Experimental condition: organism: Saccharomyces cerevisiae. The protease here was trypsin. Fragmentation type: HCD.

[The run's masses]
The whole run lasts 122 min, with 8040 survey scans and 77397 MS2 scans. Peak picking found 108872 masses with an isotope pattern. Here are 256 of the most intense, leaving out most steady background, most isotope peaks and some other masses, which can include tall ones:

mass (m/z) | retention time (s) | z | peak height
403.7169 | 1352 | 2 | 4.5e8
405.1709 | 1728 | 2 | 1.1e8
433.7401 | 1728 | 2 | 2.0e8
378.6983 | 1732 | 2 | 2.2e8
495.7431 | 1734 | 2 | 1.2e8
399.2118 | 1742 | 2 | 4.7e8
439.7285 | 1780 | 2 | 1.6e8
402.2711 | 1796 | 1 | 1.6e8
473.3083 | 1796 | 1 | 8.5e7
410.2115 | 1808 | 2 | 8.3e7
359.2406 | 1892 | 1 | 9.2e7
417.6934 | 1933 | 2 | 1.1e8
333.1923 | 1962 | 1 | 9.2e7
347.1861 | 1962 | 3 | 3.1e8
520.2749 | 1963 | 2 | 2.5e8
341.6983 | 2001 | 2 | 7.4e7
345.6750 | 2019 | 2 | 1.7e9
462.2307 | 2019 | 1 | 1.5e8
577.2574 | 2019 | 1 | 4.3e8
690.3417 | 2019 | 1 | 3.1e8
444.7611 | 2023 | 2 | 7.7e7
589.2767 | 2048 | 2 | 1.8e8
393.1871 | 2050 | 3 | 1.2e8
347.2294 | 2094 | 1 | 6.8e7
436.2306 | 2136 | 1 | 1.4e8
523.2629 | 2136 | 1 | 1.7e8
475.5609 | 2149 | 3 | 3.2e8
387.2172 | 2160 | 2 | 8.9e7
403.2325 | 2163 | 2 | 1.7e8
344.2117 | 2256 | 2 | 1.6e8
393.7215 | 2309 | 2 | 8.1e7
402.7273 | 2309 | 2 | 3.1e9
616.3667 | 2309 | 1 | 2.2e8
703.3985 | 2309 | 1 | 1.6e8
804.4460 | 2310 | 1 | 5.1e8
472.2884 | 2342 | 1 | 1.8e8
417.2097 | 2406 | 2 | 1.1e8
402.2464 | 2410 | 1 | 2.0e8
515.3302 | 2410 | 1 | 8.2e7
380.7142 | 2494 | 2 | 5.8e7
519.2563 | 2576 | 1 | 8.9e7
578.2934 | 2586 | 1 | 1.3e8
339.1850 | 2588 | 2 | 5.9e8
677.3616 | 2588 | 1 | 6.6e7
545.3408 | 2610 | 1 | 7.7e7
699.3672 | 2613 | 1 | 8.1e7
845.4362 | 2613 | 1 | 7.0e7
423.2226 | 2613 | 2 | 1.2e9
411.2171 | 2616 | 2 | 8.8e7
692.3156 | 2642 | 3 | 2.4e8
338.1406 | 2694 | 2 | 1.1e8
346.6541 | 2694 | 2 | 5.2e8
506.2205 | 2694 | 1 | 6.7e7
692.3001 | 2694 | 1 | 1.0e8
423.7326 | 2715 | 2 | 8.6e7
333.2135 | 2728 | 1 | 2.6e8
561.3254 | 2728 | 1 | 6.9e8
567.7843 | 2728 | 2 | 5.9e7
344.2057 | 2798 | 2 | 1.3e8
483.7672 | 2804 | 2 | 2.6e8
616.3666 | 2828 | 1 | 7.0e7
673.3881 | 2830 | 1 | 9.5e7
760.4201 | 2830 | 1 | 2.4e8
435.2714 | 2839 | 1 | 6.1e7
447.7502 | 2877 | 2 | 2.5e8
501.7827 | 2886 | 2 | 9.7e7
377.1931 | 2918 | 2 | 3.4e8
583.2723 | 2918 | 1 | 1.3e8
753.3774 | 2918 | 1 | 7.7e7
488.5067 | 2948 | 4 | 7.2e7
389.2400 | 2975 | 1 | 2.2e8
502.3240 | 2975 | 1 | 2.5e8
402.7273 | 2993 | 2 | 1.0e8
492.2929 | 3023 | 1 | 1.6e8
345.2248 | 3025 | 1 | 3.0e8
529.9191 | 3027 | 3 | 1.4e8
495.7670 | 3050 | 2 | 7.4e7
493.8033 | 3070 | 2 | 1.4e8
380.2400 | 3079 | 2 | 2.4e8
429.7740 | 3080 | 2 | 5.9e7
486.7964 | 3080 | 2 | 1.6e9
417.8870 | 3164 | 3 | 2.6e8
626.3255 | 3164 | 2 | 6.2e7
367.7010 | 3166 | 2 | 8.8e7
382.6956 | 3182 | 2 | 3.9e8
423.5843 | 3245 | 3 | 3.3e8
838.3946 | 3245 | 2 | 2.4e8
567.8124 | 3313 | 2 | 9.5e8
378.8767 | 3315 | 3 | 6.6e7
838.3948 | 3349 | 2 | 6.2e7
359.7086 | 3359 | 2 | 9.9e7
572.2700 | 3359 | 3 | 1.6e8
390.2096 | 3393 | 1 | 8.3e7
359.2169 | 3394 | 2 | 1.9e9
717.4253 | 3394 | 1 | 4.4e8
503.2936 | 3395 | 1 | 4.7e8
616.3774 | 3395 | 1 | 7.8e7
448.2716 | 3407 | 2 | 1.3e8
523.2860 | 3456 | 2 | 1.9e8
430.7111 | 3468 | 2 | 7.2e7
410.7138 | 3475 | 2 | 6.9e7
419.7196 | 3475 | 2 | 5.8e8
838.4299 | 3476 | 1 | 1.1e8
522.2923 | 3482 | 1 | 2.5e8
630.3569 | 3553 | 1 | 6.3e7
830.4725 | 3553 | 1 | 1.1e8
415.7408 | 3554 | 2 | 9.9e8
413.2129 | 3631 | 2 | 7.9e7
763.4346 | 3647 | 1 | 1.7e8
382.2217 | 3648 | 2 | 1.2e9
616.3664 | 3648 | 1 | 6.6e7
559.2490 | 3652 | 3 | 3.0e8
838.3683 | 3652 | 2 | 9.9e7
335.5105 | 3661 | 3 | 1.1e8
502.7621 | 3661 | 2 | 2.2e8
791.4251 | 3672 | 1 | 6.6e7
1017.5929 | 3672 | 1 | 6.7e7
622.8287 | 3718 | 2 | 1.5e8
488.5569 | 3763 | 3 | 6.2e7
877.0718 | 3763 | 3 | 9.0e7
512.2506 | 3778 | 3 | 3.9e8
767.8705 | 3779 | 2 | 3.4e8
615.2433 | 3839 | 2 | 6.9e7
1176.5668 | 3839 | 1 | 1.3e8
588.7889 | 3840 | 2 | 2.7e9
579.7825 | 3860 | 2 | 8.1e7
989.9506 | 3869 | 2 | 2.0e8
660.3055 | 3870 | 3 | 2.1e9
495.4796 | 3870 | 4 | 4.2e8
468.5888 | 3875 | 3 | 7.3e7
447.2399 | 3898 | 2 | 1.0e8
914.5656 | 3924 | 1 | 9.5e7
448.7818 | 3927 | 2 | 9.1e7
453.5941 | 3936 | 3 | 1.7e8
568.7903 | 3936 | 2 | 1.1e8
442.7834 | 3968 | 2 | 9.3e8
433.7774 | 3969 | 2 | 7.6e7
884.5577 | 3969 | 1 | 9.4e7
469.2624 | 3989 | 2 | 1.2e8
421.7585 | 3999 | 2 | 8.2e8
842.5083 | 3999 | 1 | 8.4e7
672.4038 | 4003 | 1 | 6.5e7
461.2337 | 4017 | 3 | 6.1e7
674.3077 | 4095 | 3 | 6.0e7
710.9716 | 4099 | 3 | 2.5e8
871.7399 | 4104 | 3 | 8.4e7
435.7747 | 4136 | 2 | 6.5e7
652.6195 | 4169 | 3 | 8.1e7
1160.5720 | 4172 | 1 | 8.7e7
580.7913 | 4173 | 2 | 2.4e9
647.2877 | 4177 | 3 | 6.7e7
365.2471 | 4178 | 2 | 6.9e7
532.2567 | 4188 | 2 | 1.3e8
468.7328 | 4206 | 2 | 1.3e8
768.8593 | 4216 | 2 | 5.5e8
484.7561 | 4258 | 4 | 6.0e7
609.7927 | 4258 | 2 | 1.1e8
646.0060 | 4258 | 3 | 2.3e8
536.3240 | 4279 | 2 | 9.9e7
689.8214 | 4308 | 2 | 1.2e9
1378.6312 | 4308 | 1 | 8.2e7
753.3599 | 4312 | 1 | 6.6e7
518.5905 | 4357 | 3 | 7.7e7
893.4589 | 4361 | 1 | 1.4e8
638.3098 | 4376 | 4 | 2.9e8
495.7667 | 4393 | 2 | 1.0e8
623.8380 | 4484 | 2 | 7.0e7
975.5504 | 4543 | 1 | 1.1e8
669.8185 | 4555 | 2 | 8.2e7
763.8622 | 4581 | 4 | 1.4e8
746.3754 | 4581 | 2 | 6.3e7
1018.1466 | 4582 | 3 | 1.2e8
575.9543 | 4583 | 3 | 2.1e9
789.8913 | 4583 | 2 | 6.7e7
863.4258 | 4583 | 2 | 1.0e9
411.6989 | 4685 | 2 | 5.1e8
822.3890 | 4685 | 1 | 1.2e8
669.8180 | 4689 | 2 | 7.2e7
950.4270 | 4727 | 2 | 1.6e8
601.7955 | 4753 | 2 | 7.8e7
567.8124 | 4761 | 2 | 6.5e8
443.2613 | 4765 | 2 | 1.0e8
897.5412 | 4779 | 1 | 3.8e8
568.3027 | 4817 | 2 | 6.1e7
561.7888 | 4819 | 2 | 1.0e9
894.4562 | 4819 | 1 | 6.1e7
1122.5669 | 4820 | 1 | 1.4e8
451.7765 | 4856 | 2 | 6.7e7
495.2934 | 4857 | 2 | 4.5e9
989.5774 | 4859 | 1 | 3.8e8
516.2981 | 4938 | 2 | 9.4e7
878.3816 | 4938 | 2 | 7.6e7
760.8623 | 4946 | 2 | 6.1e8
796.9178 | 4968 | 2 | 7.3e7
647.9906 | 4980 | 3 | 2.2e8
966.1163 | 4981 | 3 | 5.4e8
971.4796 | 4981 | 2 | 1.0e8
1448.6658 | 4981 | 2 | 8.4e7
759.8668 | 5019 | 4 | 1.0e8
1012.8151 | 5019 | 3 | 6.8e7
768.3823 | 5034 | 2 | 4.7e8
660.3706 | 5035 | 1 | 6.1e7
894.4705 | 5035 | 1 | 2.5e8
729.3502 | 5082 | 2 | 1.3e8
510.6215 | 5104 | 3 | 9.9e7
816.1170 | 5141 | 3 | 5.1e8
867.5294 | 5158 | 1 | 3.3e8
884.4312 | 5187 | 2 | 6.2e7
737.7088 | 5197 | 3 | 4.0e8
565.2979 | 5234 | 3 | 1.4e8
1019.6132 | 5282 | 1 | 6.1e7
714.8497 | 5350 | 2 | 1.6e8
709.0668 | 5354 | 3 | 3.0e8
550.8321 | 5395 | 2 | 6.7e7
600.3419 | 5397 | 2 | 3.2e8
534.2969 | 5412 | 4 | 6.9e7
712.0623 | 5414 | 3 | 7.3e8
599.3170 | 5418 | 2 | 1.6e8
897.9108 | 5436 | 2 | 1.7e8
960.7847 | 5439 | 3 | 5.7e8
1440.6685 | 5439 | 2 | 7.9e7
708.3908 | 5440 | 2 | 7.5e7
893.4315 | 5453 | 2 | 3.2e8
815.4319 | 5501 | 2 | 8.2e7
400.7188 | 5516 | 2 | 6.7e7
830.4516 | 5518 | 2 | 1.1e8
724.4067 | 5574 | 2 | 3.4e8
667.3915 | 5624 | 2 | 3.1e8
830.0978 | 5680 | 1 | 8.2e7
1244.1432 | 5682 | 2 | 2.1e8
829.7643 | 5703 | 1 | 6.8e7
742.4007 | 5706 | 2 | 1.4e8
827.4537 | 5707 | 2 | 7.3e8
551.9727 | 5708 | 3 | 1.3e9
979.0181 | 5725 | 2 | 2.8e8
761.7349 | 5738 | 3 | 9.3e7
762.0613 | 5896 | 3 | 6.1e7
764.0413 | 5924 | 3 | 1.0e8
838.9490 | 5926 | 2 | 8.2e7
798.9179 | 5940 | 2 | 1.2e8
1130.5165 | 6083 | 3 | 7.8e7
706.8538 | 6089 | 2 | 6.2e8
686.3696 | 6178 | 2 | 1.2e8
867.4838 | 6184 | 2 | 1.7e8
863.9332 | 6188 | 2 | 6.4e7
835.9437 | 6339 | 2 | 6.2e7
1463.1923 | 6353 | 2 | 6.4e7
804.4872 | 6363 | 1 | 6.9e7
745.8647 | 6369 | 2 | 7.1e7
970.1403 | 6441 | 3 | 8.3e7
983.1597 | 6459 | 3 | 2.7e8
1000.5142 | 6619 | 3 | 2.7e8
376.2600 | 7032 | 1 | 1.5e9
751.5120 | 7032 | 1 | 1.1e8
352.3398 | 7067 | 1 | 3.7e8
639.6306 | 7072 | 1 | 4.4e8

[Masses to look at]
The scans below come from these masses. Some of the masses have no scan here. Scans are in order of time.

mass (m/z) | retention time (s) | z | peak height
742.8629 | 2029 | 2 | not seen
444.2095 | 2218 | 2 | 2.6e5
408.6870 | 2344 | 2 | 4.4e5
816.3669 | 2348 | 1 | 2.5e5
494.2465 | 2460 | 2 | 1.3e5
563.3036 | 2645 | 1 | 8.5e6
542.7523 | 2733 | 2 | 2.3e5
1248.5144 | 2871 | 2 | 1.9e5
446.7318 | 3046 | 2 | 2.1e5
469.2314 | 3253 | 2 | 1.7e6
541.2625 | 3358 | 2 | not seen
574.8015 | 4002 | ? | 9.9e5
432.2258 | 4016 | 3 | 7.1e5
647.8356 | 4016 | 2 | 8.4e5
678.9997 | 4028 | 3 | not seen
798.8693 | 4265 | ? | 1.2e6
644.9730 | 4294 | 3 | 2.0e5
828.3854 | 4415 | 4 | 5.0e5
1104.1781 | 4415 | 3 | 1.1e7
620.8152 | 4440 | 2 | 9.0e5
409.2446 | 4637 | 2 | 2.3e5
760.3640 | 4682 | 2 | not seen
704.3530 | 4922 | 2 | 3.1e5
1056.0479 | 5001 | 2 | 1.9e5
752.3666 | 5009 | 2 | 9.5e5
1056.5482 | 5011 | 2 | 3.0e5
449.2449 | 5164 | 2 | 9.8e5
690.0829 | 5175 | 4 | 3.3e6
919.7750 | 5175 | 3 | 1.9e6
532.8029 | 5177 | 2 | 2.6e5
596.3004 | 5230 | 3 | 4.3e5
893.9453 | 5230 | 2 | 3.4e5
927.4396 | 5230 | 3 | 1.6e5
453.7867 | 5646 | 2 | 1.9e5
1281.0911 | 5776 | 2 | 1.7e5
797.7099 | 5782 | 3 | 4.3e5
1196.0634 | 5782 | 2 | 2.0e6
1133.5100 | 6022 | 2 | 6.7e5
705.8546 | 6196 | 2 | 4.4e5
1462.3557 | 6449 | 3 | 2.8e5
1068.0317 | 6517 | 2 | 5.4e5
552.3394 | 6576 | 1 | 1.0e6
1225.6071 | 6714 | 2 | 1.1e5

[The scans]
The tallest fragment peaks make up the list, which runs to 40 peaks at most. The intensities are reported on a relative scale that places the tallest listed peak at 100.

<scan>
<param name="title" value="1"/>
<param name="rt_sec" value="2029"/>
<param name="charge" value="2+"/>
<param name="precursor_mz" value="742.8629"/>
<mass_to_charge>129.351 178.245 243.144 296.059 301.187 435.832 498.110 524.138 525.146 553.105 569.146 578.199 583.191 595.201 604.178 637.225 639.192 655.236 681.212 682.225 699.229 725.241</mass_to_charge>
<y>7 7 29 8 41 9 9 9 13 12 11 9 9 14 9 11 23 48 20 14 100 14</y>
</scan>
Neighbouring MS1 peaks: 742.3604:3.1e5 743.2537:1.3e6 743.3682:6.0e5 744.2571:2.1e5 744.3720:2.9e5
Shortlist: unassigned

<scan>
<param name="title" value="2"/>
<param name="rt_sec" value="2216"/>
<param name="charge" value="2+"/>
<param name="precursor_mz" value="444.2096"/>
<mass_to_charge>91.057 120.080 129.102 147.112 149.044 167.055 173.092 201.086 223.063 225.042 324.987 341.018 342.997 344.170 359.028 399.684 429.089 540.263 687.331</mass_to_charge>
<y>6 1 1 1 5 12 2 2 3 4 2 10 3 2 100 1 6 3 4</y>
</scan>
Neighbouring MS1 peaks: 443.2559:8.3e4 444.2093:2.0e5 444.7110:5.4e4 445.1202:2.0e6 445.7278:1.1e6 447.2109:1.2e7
Shortlist: {"AEFGGHNR": "fairly confident"}
Assigned peaks: 687.33 [y6], 540.26 [y5], 173.09 [a2], 344.17 [y6^2], 201.09 [b2], 120.08 [imm. F], 399.68 [y7-H2O^2]

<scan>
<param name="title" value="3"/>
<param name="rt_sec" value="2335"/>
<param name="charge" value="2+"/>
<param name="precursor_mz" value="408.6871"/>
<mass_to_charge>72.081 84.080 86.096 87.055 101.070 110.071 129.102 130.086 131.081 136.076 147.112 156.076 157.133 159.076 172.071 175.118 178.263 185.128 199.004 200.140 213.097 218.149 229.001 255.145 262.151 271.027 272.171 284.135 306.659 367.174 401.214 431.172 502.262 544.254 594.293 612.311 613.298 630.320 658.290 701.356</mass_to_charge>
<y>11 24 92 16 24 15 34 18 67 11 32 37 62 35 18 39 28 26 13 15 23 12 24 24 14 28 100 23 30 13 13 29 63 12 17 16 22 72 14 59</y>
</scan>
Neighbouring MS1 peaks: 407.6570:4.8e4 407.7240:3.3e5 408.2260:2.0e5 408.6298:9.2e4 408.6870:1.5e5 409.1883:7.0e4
Shortlist: {"SANLM[Oxidation]AGH": "confident"}
Assigned peaks: 86.10 [imm. L/I], 131.08 [a2], 156.08 [y1], 159.08 [b2], 431.17 [y4], 284.14 [y3], 213.10 [y2], 87.06 [imm. N], 110.07 [imm. H], 658.29 [y6], 367.17 [y4-CH4SO], 544.25 [y5]

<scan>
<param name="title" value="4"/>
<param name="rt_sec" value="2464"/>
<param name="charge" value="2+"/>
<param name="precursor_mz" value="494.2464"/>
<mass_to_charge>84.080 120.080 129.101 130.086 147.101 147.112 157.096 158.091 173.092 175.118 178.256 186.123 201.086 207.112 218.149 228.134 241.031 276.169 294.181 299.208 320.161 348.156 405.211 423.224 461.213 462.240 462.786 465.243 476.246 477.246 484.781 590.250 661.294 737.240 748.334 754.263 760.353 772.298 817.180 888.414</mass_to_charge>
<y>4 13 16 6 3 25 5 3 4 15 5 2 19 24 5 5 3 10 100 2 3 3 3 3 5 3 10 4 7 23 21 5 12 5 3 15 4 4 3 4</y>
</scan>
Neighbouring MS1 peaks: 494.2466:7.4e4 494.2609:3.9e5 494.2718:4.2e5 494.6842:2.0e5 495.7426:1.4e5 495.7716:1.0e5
Shortlist: {"VGAVAEGDNR": "confident"}
Assigned peaks: 129.10 [a2], 175.12 [y1], 661.29 [y6], 157.10 [b2], 228.13 [b3], 590.25 [y5], 461.21 [y4], 760.35 [y7], 888.41 [y9], 158.09 [y1-NH3]

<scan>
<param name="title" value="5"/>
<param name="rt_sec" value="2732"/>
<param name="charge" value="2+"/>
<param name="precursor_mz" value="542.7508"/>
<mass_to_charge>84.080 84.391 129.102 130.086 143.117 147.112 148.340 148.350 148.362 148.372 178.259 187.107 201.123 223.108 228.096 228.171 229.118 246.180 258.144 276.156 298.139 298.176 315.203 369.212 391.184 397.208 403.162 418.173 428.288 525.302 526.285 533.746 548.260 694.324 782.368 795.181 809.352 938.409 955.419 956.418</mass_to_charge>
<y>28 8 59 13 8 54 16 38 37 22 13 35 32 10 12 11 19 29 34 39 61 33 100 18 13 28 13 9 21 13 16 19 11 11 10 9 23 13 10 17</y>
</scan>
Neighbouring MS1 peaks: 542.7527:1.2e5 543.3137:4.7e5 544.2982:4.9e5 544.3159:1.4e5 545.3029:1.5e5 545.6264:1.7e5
Shortlist: {"KC[+71.0371]DIYN[+0.9840]EK": "leaning"}
Assigned peaks: 129.10 [y1-H2O], 147.11 [y1], 276.16 [y2], 258.14 [y2-H2O], 84.08 [imm. K-NH3], 809.35 [b6], 533.75 [parent-H2O^2], 956.42 [y7], 130.09 [y1-NH3], 391.18 [y3], 403.16 [internal C[+71.0371]DI], 938.41 [b7], 694.32 [b5], 782.37 [y6], 418.17 [b3]

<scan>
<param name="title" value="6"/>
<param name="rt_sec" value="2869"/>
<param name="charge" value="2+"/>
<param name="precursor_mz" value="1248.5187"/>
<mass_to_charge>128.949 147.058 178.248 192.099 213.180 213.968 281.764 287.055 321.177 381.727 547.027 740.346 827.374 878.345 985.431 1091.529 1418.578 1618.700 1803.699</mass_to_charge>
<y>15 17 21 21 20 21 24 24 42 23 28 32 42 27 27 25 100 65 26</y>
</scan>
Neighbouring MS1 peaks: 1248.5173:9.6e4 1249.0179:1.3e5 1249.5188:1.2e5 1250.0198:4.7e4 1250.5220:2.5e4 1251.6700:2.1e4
Shortlist: {"SSC[+71.0371]SEQNASLGDSSSSASSSASSSSK": "tentative"}
Assigned peaks: 1418.58 [y16], 1618.70 [y18], 827.37 [y9], 321.18 [y3], 740.35 [y8], 878.35 [b8], 985.43 [y11]

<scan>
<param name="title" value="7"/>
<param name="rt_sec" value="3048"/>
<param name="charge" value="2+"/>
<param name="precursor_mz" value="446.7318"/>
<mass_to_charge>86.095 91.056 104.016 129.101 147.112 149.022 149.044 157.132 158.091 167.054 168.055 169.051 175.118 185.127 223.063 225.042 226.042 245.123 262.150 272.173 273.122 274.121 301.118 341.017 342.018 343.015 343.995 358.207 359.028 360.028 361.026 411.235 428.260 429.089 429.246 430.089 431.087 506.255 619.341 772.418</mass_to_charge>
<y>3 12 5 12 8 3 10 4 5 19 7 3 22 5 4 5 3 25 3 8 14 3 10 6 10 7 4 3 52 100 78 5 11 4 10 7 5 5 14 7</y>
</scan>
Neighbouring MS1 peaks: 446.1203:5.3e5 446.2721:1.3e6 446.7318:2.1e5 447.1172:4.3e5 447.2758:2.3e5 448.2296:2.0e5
Shortlist: {"C[+71.0371]VIETTR": "fairly confident"}
Assigned peaks: 245.12 [y4-NH3^2], 175.12 [y1], 619.34 [y5], 158.09 [y1-NH3], 506.26 [y4], 86.10 [imm. L/I], 274.12 [b2]

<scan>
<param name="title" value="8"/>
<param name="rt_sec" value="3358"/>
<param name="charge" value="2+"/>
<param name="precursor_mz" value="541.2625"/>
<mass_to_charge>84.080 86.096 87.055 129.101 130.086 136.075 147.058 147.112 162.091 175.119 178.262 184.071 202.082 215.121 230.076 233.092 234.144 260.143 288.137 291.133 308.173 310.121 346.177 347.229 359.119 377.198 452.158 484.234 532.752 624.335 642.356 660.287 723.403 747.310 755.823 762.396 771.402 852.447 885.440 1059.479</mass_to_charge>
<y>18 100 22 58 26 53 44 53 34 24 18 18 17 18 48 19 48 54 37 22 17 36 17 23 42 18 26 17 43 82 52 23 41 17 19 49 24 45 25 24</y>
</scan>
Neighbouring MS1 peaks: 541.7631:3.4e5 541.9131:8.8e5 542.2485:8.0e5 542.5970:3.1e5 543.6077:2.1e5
Shortlist: {"NDEVSDKFK": "confident"}
Assigned peaks: 624.34 [y5], 129.10 [y1-H2O], 147.11 [y1], 230.08 [b2], 852.45 [y7], 532.75 [parent-NH3^2], 359.12 [b3], 723.40 [y6], 130.09 [y1-NH3], 87.06 [a1], 84.08 [imm. K-NH3], 202.08 [a2], 484.23 [y8^2]

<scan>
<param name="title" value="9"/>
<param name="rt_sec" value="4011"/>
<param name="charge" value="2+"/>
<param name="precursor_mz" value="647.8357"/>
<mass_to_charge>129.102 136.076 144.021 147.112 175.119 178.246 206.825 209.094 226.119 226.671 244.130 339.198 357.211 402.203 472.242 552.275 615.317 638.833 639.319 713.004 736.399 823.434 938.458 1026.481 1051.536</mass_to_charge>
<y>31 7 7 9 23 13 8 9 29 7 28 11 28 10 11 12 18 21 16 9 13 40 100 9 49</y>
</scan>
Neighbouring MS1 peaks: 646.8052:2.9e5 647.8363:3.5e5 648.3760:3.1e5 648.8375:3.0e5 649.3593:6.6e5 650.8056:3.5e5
Shortlist: {"DKLN[Deamidated]SAIVYDR": "confident"}
Assigned peaks: 938.46 [y8], 1051.54 [y9], 823.43 [y7], 226.12 [b2-H2O], 244.13 [b2], 357.21 [b3], 175.12 [y1], 638.83 [parent-H2O^2], 639.32 [parent-NH3^2], 736.40 [y6], 552.28 [y4], 472.24 [b4], 339.20 [b3-H2O], 136.08 [imm. Y]

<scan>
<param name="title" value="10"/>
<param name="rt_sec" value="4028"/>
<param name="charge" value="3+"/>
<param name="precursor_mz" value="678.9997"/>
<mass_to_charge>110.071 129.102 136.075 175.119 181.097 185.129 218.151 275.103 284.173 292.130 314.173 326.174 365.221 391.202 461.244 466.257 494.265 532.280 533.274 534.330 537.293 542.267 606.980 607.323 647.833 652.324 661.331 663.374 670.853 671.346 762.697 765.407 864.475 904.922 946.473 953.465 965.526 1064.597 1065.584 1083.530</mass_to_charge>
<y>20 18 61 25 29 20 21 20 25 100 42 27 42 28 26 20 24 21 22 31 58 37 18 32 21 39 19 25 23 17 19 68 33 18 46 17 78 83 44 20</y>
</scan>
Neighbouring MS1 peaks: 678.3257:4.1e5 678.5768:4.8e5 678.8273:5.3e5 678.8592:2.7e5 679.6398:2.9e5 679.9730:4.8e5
Shortlist: {"SEGHEVSILHGDLQTQER": "fairly confident"}
Assigned peaks: 946.47 [y8], 542.27 [y9^2], 175.12 [y1], 533.27 [y4], 110.07 [imm. H], 1083.53 [y9], 661.33 [y5], 606.98 [y16^3]

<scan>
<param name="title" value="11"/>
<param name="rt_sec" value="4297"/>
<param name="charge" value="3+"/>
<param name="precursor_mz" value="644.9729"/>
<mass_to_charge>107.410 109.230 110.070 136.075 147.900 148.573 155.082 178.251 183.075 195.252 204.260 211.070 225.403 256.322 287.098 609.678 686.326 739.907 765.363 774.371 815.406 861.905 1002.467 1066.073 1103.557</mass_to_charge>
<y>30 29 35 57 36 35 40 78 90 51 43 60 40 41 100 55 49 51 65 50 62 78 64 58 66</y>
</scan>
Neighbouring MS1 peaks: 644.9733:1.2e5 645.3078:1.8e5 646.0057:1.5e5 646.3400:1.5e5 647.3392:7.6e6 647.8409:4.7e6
Shortlist: {"DGNVGTGSAATTFHNLENK": "tentative"}
Assigned peaks: 287.10 [b3], 1103.56 [y9], 765.36 [y15-H2O^2], 815.41 [y16-NH3^2], 774.37 [y15^2], 686.33 [y13-H2O^2], 110.07 [imm. H]

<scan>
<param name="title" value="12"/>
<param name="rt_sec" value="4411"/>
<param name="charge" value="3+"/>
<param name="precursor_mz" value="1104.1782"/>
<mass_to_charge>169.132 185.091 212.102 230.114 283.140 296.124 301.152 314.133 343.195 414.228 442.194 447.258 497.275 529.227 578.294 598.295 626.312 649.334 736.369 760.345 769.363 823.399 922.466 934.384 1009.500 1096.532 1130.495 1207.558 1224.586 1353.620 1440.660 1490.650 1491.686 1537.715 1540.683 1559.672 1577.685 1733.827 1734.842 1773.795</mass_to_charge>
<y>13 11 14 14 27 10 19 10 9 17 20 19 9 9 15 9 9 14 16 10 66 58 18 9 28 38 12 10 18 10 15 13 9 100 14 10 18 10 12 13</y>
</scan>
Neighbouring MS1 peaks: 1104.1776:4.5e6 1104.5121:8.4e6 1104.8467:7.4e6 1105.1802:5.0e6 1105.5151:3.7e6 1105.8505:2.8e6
Shortlist: {"AASALTESSDNEKDASPVPSEQSSVSSAMSNVK": "confident"}
Assigned peaks: 1537.72 [y15], 769.36 [y15^2], 823.40 [y8], 1096.53 [y11], 1009.50 [y10], 283.14 [b4-H2O], 442.19 [internal PSEQ], 301.15 [b4], 447.26 [y4], 922.47 [y9], 1224.59 [y12], 1577.69 [b16], 414.23 [b5], 736.37 [y7], 1440.66 [y14], 578.29 [y5], 212.10 [b3-H2O], 230.11 [b3], 649.33 [y6], 1773.80 [b18], 1490.65 [b15], 1734.84 [y17 isotope], 185.09 [internal SP], 296.12 [internal PSE-H2O], 1353.62 [y13], 314.13 [internal PSE], 1733.83 [y17], 1207.56 [y12-NH3], 760.35 [y15-H2O^2], 1559.67 [b16-H2O], 497.28 [b6-H2O], 529.23 [internal PSEQS], 343.20 [y3-NH3], 626.31 [b7-H2O]

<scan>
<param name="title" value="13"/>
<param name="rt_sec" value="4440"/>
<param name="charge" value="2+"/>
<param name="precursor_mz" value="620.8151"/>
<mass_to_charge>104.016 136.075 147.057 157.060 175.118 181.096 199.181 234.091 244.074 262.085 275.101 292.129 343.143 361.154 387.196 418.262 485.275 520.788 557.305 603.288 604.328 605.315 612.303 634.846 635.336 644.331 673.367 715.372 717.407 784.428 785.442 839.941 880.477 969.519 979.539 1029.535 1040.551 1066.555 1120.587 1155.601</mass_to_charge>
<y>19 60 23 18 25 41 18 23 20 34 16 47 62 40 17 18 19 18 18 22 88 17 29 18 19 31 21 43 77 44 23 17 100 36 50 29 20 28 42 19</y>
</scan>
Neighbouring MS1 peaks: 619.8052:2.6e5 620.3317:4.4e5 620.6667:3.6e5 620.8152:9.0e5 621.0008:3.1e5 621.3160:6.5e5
Shortlist: {"C[+71.0371]SVYIGEGTLK": "fairly confident"}
Assigned peaks: 880.48 [y8], 604.33 [y6], 717.41 [y7], 343.14 [b3-H2O], 136.08 [imm. Y], 979.54 [y9], 361.15 [b3], 262.09 [b2], 612.30 [parent-NH3^2], 234.09 [a2], 147.06 [a1], 244.07 [b2-H2O], 418.26 [y4]

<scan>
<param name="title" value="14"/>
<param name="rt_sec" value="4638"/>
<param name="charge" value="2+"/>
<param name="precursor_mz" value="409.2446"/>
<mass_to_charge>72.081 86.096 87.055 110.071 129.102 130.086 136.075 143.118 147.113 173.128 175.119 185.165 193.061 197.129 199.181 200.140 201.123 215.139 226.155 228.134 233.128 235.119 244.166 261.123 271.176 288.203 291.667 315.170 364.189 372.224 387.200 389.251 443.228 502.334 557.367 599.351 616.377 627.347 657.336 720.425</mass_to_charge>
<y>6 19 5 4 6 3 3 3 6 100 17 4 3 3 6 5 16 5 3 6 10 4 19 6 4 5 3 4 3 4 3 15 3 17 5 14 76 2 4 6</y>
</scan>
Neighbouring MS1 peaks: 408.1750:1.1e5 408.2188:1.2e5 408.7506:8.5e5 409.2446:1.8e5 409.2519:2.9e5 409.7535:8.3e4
Shortlist: {"PYISLPK": "leaning"}
Assigned peaks: 244.17 [y2], 86.10 [imm. L/I], 233.13 [a2], 129.10 [y1-H2O], 261.12 [b2], 720.43 [y6], 147.11 [y1], 557.37 [y5], 226.16 [y2-H2O], 136.08 [imm. Y], 130.09 [y1-NH3], 443.23 [b4-H2O]

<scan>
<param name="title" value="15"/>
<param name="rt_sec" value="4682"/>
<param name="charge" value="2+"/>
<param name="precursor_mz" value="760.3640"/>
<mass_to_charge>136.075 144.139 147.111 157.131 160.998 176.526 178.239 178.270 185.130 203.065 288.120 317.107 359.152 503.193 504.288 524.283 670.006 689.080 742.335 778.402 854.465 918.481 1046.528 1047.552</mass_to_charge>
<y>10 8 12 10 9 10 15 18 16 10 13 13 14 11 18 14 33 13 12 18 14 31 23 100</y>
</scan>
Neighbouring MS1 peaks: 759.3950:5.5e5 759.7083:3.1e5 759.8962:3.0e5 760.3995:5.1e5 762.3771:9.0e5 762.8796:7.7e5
Shortlist: {"DSNWVAQNTPM[Oxidation]IK": "confident"}
Assigned peaks: 918.48 [y8], 504.29 [y4], 317.11 [b3], 147.11 [y1], 503.19 [b4], 203.07 [b2]

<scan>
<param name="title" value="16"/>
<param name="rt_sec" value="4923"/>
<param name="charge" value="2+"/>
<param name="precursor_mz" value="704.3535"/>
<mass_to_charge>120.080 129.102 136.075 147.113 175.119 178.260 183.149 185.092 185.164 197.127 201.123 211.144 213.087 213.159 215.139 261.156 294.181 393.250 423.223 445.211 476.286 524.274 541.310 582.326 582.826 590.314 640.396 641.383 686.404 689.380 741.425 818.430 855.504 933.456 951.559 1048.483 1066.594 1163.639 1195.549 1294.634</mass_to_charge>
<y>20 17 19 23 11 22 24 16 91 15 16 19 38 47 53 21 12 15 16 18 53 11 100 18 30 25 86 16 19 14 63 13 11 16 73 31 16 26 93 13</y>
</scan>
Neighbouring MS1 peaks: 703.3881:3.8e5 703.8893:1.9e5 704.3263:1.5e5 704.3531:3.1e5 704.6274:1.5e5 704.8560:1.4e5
Shortlist: {"IVFDDEVSIENK": "confident"}
Assigned peaks: 1195.55 [y10], 185.16 [a2], 213.16 [b2], 1048.48 [y9], 590.31 [y5], 147.11 [y1], 261.16 [y2], 120.08 [imm. F], 129.10 [y1-H2O], 933.46 [y8], 689.38 [y6], 1294.63 [y11], 818.43 [y7]

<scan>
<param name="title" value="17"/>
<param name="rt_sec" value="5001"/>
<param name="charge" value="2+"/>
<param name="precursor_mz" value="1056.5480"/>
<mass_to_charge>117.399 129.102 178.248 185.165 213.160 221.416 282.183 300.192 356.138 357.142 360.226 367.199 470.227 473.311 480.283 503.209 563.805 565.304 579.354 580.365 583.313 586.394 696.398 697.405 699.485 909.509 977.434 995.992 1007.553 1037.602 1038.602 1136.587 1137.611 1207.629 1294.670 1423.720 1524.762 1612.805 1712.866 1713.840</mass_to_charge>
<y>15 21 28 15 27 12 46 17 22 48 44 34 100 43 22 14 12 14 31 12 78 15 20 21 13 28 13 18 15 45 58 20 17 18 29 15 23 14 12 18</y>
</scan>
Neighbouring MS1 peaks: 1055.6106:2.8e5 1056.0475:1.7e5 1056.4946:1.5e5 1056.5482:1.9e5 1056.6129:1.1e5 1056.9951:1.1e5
Shortlist: {"VLSVTSTESAENSNIVIGYK selected as M+1": "confident"}
Assigned peaks: 282.18 [b3-H2O], 367.20 [y3], 579.35 [y5], 1294.67 [y12], 213.16 [b2], 1524.76 [y14], 480.28 [y4], 129.10 [y1-H2O], 1136.59 [y10], 1207.63 [y11], 300.19 [b3], 1423.72 [y13], 1007.55 [y9], 185.17 [a2]

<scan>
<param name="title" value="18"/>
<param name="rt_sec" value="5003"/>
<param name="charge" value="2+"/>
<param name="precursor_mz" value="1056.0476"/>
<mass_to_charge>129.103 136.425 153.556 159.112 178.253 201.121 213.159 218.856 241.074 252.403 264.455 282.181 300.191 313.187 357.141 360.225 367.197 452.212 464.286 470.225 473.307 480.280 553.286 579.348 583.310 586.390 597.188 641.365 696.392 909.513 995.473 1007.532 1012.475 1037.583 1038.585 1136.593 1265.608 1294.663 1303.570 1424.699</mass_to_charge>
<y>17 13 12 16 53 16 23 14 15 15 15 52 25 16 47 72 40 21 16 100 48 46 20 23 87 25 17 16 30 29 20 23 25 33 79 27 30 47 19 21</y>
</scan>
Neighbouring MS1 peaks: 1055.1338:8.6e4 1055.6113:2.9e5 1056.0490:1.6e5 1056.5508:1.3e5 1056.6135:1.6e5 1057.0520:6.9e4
Shortlist: {"VLSVTSTESAENSNIVIGYK": "fairly confident"}
Assigned peaks: 282.18 [b3-H2O], 1294.66 [y12], 480.28 [y4], 367.20 [y3], 1136.59 [y10], 300.19 [b3], 213.16 [b2], 579.35 [y5], 129.10 [y1-H2O]

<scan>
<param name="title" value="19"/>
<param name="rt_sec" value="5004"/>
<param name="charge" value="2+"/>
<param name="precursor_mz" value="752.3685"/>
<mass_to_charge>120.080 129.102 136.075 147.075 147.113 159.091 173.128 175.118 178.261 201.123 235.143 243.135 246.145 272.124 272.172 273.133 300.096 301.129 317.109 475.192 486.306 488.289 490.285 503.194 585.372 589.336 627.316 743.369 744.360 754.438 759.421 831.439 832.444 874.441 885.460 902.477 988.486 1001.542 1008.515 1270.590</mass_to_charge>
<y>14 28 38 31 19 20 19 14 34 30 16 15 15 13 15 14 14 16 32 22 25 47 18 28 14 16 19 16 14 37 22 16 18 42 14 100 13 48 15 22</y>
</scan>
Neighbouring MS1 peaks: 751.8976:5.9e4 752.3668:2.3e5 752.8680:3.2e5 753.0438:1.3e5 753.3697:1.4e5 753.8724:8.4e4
Relative to scan 15, this peptide measures about 15.99 Da lighter. Recurring here: that scan's b3, b4 and y1. Moved by the same mass: scan 15's y4 to 488.29, y8 to 902.48.
Shortlist: {"DSNWVAQNTPMIK": "confident"}
Assigned peaks: 902.48 [y8], 1001.54 [y9], 488.29 [y4], 317.11 [b3], 129.10 [y1-H2O], 503.19 [b4], 475.19 [a4], 159.09 [imm. W], 147.11 [y1], 831.44 [y7], 589.34 [y5]

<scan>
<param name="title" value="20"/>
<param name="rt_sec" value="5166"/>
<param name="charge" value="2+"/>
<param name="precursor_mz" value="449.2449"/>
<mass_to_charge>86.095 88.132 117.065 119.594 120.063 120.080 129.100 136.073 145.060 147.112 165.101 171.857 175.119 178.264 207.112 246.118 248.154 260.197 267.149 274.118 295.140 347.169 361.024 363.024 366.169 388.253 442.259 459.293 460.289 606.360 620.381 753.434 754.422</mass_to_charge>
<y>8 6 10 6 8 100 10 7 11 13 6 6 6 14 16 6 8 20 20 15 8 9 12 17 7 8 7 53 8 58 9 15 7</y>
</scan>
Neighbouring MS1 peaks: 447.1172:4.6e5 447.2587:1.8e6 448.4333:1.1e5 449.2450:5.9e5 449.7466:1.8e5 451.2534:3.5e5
Shortlist: {"GSFFAQLK": "confident"}
Assigned peaks: 120.08 [imm. F], 606.36 [y5], 459.29 [y4], 260.20 [y2], 753.43 [y6], 274.12 [b3-H2O], 147.11 [y1], 145.06 [b2], 117.07 [a2], 347.17 [internal FAQ], 388.25 [y3], 86.10 [imm. L/I], 442.26 [y4-NH3]

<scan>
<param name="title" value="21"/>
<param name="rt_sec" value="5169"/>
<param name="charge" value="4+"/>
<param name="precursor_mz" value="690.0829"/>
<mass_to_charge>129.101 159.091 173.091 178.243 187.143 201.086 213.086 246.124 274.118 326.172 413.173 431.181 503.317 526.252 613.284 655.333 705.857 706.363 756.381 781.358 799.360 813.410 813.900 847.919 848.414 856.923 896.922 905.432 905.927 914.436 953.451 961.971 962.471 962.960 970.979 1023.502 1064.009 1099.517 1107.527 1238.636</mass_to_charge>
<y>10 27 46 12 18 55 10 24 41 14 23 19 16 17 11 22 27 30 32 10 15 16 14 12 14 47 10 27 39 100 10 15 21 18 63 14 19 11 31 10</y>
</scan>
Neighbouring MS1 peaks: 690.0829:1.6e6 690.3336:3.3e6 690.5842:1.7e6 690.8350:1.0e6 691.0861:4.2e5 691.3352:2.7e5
Shortlist: {"AEETISWLDSNTTASKEEFDDKLK": "confident"}
Assigned peaks: 914.44 [y16^2], 970.98 [y17^2], 201.09 [b2], 856.92 [y15^2], 173.09 [a2], 274.12 [internal SW], 905.93 [y16-NH3^2], 756.38 [y13^2], 1107.53 [y19^2], 706.36 [y12^2 isotope], 159.09 [imm. W], 905.43 [y16-H2O^2], 705.86 [y12^2], 246.12 [internal SW-CO], 413.17 [b4-H2O], 655.33 [y11^2], 962.47 [y17-NH3^2], 1064.01 [y18^2], 431.18 [b4], 526.25 [b5-H2O], 503.32 [y4], 813.41 [y14^2], 799.36 [b7-H2O], 961.97 [y17-H2O^2], 848.41 [y15-NH3^2], 1023.50 [y8], 847.92 [y15-H2O^2], 613.28 [b6-H2O], 129.10 [y1-H2O], 1238.64 [y10]

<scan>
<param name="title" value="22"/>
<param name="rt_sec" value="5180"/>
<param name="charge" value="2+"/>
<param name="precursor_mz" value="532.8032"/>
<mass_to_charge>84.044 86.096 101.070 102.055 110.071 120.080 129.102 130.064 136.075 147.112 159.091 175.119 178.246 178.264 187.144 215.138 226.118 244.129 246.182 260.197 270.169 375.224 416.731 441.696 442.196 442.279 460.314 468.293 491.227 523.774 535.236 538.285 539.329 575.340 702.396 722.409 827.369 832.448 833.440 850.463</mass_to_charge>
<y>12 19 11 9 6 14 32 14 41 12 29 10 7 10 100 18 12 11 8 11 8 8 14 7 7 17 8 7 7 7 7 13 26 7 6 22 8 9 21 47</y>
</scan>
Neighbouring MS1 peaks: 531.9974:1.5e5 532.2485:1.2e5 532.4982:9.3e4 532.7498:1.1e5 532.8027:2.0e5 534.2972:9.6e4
Shortlist: {"TIQFDTLVK": "confident"}
Assigned peaks: 187.14 [a2], 850.46 [y7], 129.10 [y1-H2O], 722.41 [y6], 833.44 [y7-NH3], 86.10 [imm. L/I], 215.14 [b2], 120.08 [imm. F], 416.73 [y7-H2O^2], 147.11 [y1], 84.04 [imm. Q-NH3], 101.07 [imm. Q], 832.45 [y7-H2O], 246.18 [y2], 460.31 [y4], 575.34 [y5]

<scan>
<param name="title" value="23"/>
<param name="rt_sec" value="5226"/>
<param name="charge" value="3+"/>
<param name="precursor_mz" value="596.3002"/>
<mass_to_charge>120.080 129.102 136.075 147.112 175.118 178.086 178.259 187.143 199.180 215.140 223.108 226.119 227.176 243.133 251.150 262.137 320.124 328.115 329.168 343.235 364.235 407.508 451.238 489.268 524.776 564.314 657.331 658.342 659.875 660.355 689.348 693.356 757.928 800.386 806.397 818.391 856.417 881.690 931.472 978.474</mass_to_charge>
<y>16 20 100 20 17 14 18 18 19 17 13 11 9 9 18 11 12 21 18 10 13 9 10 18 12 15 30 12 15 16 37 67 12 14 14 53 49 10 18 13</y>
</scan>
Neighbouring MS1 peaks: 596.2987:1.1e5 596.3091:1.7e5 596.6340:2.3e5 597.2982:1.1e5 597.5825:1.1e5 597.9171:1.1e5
Shortlist: {"HLIAEEYLEAENLDK": "confident"}
Assigned peaks: 136.08 [imm. Y], 693.36 [b6], 818.39 [y7], 856.42 [b7], 689.35 [y6], 147.11 [y1], 129.10 [y1-H2O], 199.18 [internal LI-CO], 489.27 [y4], 251.15 [b2], 931.47 [y8], 215.14 [internal LE-CO], 564.31 [b5], 800.39 [y7-H2O], 364.24 [b3], 262.14 [y2], 227.18 [internal LI], 243.13 [internal LE]

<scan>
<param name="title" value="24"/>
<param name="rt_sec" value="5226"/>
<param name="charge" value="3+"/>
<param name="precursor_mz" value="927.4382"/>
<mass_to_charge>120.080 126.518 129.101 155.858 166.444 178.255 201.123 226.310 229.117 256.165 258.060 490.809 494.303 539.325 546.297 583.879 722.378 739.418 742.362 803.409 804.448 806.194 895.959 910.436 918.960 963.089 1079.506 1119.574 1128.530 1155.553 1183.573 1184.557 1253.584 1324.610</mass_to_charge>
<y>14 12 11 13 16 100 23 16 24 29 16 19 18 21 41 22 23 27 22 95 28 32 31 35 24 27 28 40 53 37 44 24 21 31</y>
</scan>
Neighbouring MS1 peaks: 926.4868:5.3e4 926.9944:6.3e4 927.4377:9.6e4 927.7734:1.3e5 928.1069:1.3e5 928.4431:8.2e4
Shortlist: {"AYHEQLSVAEITNAC[+71.0371]FEPANQM[+15.9949]VK": "fairly confident"}
Assigned peaks: 803.41 [y7], 1128.53 [b10], 910.44 [b8-H2O], 1324.61 [y11], 1079.51 [y9], 742.36 [b6], 1253.58 [y10], 120.08 [imm. F], 129.10 [y1-H2O]

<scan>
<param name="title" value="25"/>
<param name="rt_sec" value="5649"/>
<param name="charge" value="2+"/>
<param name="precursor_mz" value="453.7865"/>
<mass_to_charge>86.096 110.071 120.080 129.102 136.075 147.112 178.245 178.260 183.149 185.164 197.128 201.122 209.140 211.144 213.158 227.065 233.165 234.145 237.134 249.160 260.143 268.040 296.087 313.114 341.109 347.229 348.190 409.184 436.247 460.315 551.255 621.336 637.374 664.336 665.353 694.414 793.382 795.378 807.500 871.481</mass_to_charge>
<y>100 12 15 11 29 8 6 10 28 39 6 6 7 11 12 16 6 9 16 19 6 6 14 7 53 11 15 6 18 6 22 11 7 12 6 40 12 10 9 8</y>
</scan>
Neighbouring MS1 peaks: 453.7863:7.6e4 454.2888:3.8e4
Shortlist: {"VLSFLLSK": "confident"}
Assigned peaks: 86.10 [imm. L/I], 694.41 [y6], 185.16 [a2], 348.19 [internal LSF], 120.08 [imm. F], 213.16 [b2], 347.23 [y3], 129.10 [y1-H2O], 234.15 [y2], 807.50 [y7], 147.11 [y1], 460.32 [y4]

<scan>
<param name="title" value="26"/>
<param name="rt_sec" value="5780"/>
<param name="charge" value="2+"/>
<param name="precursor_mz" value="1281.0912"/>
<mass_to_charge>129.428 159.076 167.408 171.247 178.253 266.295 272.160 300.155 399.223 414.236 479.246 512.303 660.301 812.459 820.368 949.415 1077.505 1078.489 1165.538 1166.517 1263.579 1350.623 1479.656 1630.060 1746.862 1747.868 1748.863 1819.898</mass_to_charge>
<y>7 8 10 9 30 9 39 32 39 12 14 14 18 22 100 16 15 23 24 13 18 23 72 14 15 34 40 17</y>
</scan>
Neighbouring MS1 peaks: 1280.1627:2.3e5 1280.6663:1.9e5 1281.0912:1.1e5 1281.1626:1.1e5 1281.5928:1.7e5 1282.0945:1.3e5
Shortlist: {"STVSNEFGFIPGNYVEPEN[Deamidated]GSTSK": "tentative"}
Assigned peaks: 820.37 [y8], 1479.66 [y14], 1350.62 [b13], 660.30 [internal PGNYVE], 949.42 [y9], 479.25 [y5]

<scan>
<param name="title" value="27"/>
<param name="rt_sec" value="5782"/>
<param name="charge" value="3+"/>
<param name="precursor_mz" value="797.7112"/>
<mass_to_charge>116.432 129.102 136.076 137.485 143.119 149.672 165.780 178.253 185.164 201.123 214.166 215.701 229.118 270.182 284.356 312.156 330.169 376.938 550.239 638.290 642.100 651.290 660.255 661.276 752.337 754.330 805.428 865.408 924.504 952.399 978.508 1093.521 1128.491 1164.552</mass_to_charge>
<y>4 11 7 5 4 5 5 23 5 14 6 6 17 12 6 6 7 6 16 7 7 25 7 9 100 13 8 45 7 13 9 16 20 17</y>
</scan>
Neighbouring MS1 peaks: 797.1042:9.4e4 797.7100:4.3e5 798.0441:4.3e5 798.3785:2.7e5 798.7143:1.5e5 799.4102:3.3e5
Shortlist: {"VETYYQESAGVADLITTC[+71.0371]SGGR": "fairly confident"}
Assigned peaks: 752.34 [y7], 865.41 [y8], 651.29 [y6], 1128.49 [b10], 1164.55 [y11], 229.12 [b2], 550.24 [y5], 1093.52 [y10], 201.12 [a2], 978.51 [y9], 330.17 [b3], 638.29 [b5-H2O], 136.08 [imm. Y], 312.16 [b3-H2O]

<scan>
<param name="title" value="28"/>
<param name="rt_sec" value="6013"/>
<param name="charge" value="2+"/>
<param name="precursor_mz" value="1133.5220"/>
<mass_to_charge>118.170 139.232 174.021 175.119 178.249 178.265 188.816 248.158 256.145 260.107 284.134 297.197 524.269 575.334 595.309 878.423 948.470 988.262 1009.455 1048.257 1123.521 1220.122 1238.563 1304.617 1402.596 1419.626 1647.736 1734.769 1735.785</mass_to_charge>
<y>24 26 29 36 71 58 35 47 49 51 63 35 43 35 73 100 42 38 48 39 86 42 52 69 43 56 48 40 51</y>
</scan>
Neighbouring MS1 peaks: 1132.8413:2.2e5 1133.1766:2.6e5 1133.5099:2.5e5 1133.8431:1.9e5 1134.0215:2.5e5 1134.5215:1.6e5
Shortlist: {"FTPWSDLDNQNC[+71.0371]QATWIR": "fairly confident"}
Assigned peaks: 1304.62 [y10], 1419.63 [y11], 1735.79 [y14 isotope], 1009.46 [y16^2], 1647.74 [y13], 1402.60 [y11-NH3], 948.47 [y7], 1734.77 [y14], 175.12 [y1], 575.33 [y4]

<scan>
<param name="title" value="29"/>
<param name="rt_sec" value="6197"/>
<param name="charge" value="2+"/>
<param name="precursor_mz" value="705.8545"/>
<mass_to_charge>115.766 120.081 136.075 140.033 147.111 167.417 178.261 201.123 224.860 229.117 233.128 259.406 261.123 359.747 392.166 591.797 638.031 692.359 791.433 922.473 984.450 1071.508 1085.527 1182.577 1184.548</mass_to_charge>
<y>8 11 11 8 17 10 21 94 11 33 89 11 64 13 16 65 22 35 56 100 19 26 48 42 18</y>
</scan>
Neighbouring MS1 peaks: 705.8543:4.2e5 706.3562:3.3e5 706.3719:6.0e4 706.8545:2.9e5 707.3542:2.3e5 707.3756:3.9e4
Shortlist: {"DIPYMVSDVMLK": "confident"}
Assigned peaks: 922.47 [y8], 201.12 [a2], 233.13 [internal PY-CO], 591.80 [y10^2], 261.12 [internal PY], 791.43 [y7], 1085.53 [y9], 1182.58 [y10], 692.36 [y6], 229.12 [b2], 147.11 [y1], 136.08 [imm. Y]

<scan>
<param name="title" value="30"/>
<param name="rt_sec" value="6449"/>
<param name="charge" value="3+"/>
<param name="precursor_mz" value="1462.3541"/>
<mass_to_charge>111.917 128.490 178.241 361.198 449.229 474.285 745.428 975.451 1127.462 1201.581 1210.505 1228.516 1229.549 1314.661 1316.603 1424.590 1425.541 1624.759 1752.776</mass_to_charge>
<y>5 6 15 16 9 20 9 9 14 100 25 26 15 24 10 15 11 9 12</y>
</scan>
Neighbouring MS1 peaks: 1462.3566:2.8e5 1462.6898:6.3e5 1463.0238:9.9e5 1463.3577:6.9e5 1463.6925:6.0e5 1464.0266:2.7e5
Shortlist: {"ETVHESNSGWTPVYVTDNLATMSIQYM[Oxidation]LPEDDSAIIWR": "tentative"}
Assigned peaks: 1201.58 [y10], 1228.52 [b11], 1210.51 [b11-H2O], 1314.66 [y11], 474.29 [y3], 361.20 [y2], 1127.46 [b10], 1624.76 [y13], 745.43 [y6]

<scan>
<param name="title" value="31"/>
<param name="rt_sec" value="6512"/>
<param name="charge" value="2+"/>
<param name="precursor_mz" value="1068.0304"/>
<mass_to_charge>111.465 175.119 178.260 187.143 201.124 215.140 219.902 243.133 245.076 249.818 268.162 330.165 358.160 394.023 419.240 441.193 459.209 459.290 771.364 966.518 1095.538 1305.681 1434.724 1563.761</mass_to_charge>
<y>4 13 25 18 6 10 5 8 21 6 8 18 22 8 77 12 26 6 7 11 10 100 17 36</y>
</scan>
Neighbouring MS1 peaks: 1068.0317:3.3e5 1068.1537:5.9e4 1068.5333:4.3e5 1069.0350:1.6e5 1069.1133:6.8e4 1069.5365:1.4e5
Shortlist: {"TIDEIEEPIESFVVDPFR": "confident"}
Assigned peaks: 1305.68 [y11], 419.24 [y3], 1563.76 [y13], 459.21 [b4], 358.16 [internal IDE], 245.08 [internal DE], 187.14 [a2], 330.17 [b3], 1434.72 [y12], 175.12 [y1], 441.19 [b4-H2O], 966.52 [y8], 1095.54 [y9], 215.14 [b2], 243.13 [internal EI]

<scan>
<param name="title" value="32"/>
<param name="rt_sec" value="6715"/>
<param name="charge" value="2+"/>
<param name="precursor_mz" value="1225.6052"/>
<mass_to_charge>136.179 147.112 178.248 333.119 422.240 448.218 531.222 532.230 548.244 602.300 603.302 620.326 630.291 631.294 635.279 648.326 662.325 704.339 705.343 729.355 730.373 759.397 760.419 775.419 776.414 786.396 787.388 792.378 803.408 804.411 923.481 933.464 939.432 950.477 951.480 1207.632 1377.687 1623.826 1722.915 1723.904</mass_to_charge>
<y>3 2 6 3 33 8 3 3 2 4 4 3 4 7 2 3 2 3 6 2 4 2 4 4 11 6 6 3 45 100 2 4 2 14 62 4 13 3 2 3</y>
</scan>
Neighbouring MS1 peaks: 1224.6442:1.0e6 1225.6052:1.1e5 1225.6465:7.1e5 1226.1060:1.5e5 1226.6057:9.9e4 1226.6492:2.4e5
Shortlist: {"FASAGYMVFVPDILFGDAISSDK": "leaning"}
Assigned peaks: 803.41 [y15-H2O^2], 1377.69 [y13], 603.30 [y6-NH3], 730.37 [y14-NH3^2], 792.38 [y8], 1623.83 [y15], 620.33 [y6], 1723.90 [y16 isotope], 147.11 [y1], 939.43 [y9], 1722.92 [y16]

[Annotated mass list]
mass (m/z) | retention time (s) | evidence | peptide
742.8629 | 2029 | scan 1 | unknown
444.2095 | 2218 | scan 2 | AEFGGHNR
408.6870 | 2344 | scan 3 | SANLM[Oxidation]AGH
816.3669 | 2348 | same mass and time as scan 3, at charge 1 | SANLM[Oxidation]AGH
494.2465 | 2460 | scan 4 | VGAVAEGDNR
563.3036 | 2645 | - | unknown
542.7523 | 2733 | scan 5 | KC[+71.0371]DIYN[+0.9840]EK (uncertain)
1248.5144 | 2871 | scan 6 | SSC[+71.0371]SEQNASLGDSSSSASSSASSSSK (uncertain)
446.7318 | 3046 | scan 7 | C[+71.0371]VIETTR
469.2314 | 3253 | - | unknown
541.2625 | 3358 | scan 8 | NDEVSDKFK
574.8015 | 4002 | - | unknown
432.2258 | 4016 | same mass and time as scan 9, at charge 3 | DKLN[Deamidated]SAIVYDR
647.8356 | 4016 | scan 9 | DKLN[Deamidated]SAIVYDR
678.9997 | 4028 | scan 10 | SEGHEVSILHGDLQTQER
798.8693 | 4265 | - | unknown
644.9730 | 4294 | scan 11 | DGNVGTGSAATTFHNLENK (uncertain)
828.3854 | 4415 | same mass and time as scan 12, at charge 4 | AASALTESSDNEKDASPVPSEQSSVSSAMSNVK
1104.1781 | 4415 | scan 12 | AASALTESSDNEKDASPVPSEQSSVSSAMSNVK
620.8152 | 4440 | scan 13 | C[+71.0371]SVYIGEGTLK
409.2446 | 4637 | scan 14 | PYISLPK (uncertain)
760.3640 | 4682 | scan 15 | DSNWVAQNTPM[Oxidation]IK
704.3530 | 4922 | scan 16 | IVFDDEVSIENK
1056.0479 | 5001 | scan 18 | VLSVTSTESAENSNIVIGYK
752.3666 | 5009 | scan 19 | DSNWVAQNTPMIK
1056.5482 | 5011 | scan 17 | VLSVTSTESAENSNIVIGYK selected as M+1
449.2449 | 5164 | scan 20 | GSFFAQLK
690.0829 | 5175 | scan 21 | AEETISWLDSNTTASKEEFDDKLK
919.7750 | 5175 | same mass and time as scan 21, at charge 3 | AEETISWLDSNTTASKEEFDDKLK
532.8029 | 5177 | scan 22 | TIQFDTLVK
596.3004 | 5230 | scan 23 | HLIAEEYLEAENLDK
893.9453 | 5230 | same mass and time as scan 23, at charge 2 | HLIAEEYLEAENLDK
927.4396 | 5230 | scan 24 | AYHEQLSVAEITNAC[+71.0371]FEPANQM[+15.9949]VK
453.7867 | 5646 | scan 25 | VLSFLLSK
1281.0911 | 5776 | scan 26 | STVSNEFGFIPGNYVEPEN[Deamidated]GSTSK (uncertain)
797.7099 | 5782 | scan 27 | VETYYQESAGVADLITTC[+71.0371]SGGR
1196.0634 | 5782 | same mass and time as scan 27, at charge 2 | VETYYQESAGVADLITTC[+71.0371]SGGR
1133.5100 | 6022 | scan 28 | FTPWSDLDNQNC[+71.0371]QATWIR
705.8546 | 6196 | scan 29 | DIPYMVSDVMLK
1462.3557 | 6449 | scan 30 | ETVHESNSGWTPVYVTDNLATMSIQYM[Oxidation]LPEDDSAIIWR (uncertain)
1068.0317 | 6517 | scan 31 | TIDEIEEPIESFVVDPFR
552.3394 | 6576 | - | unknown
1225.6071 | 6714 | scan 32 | FASAGYMVFVPDILFGDAISSDK (uncertain)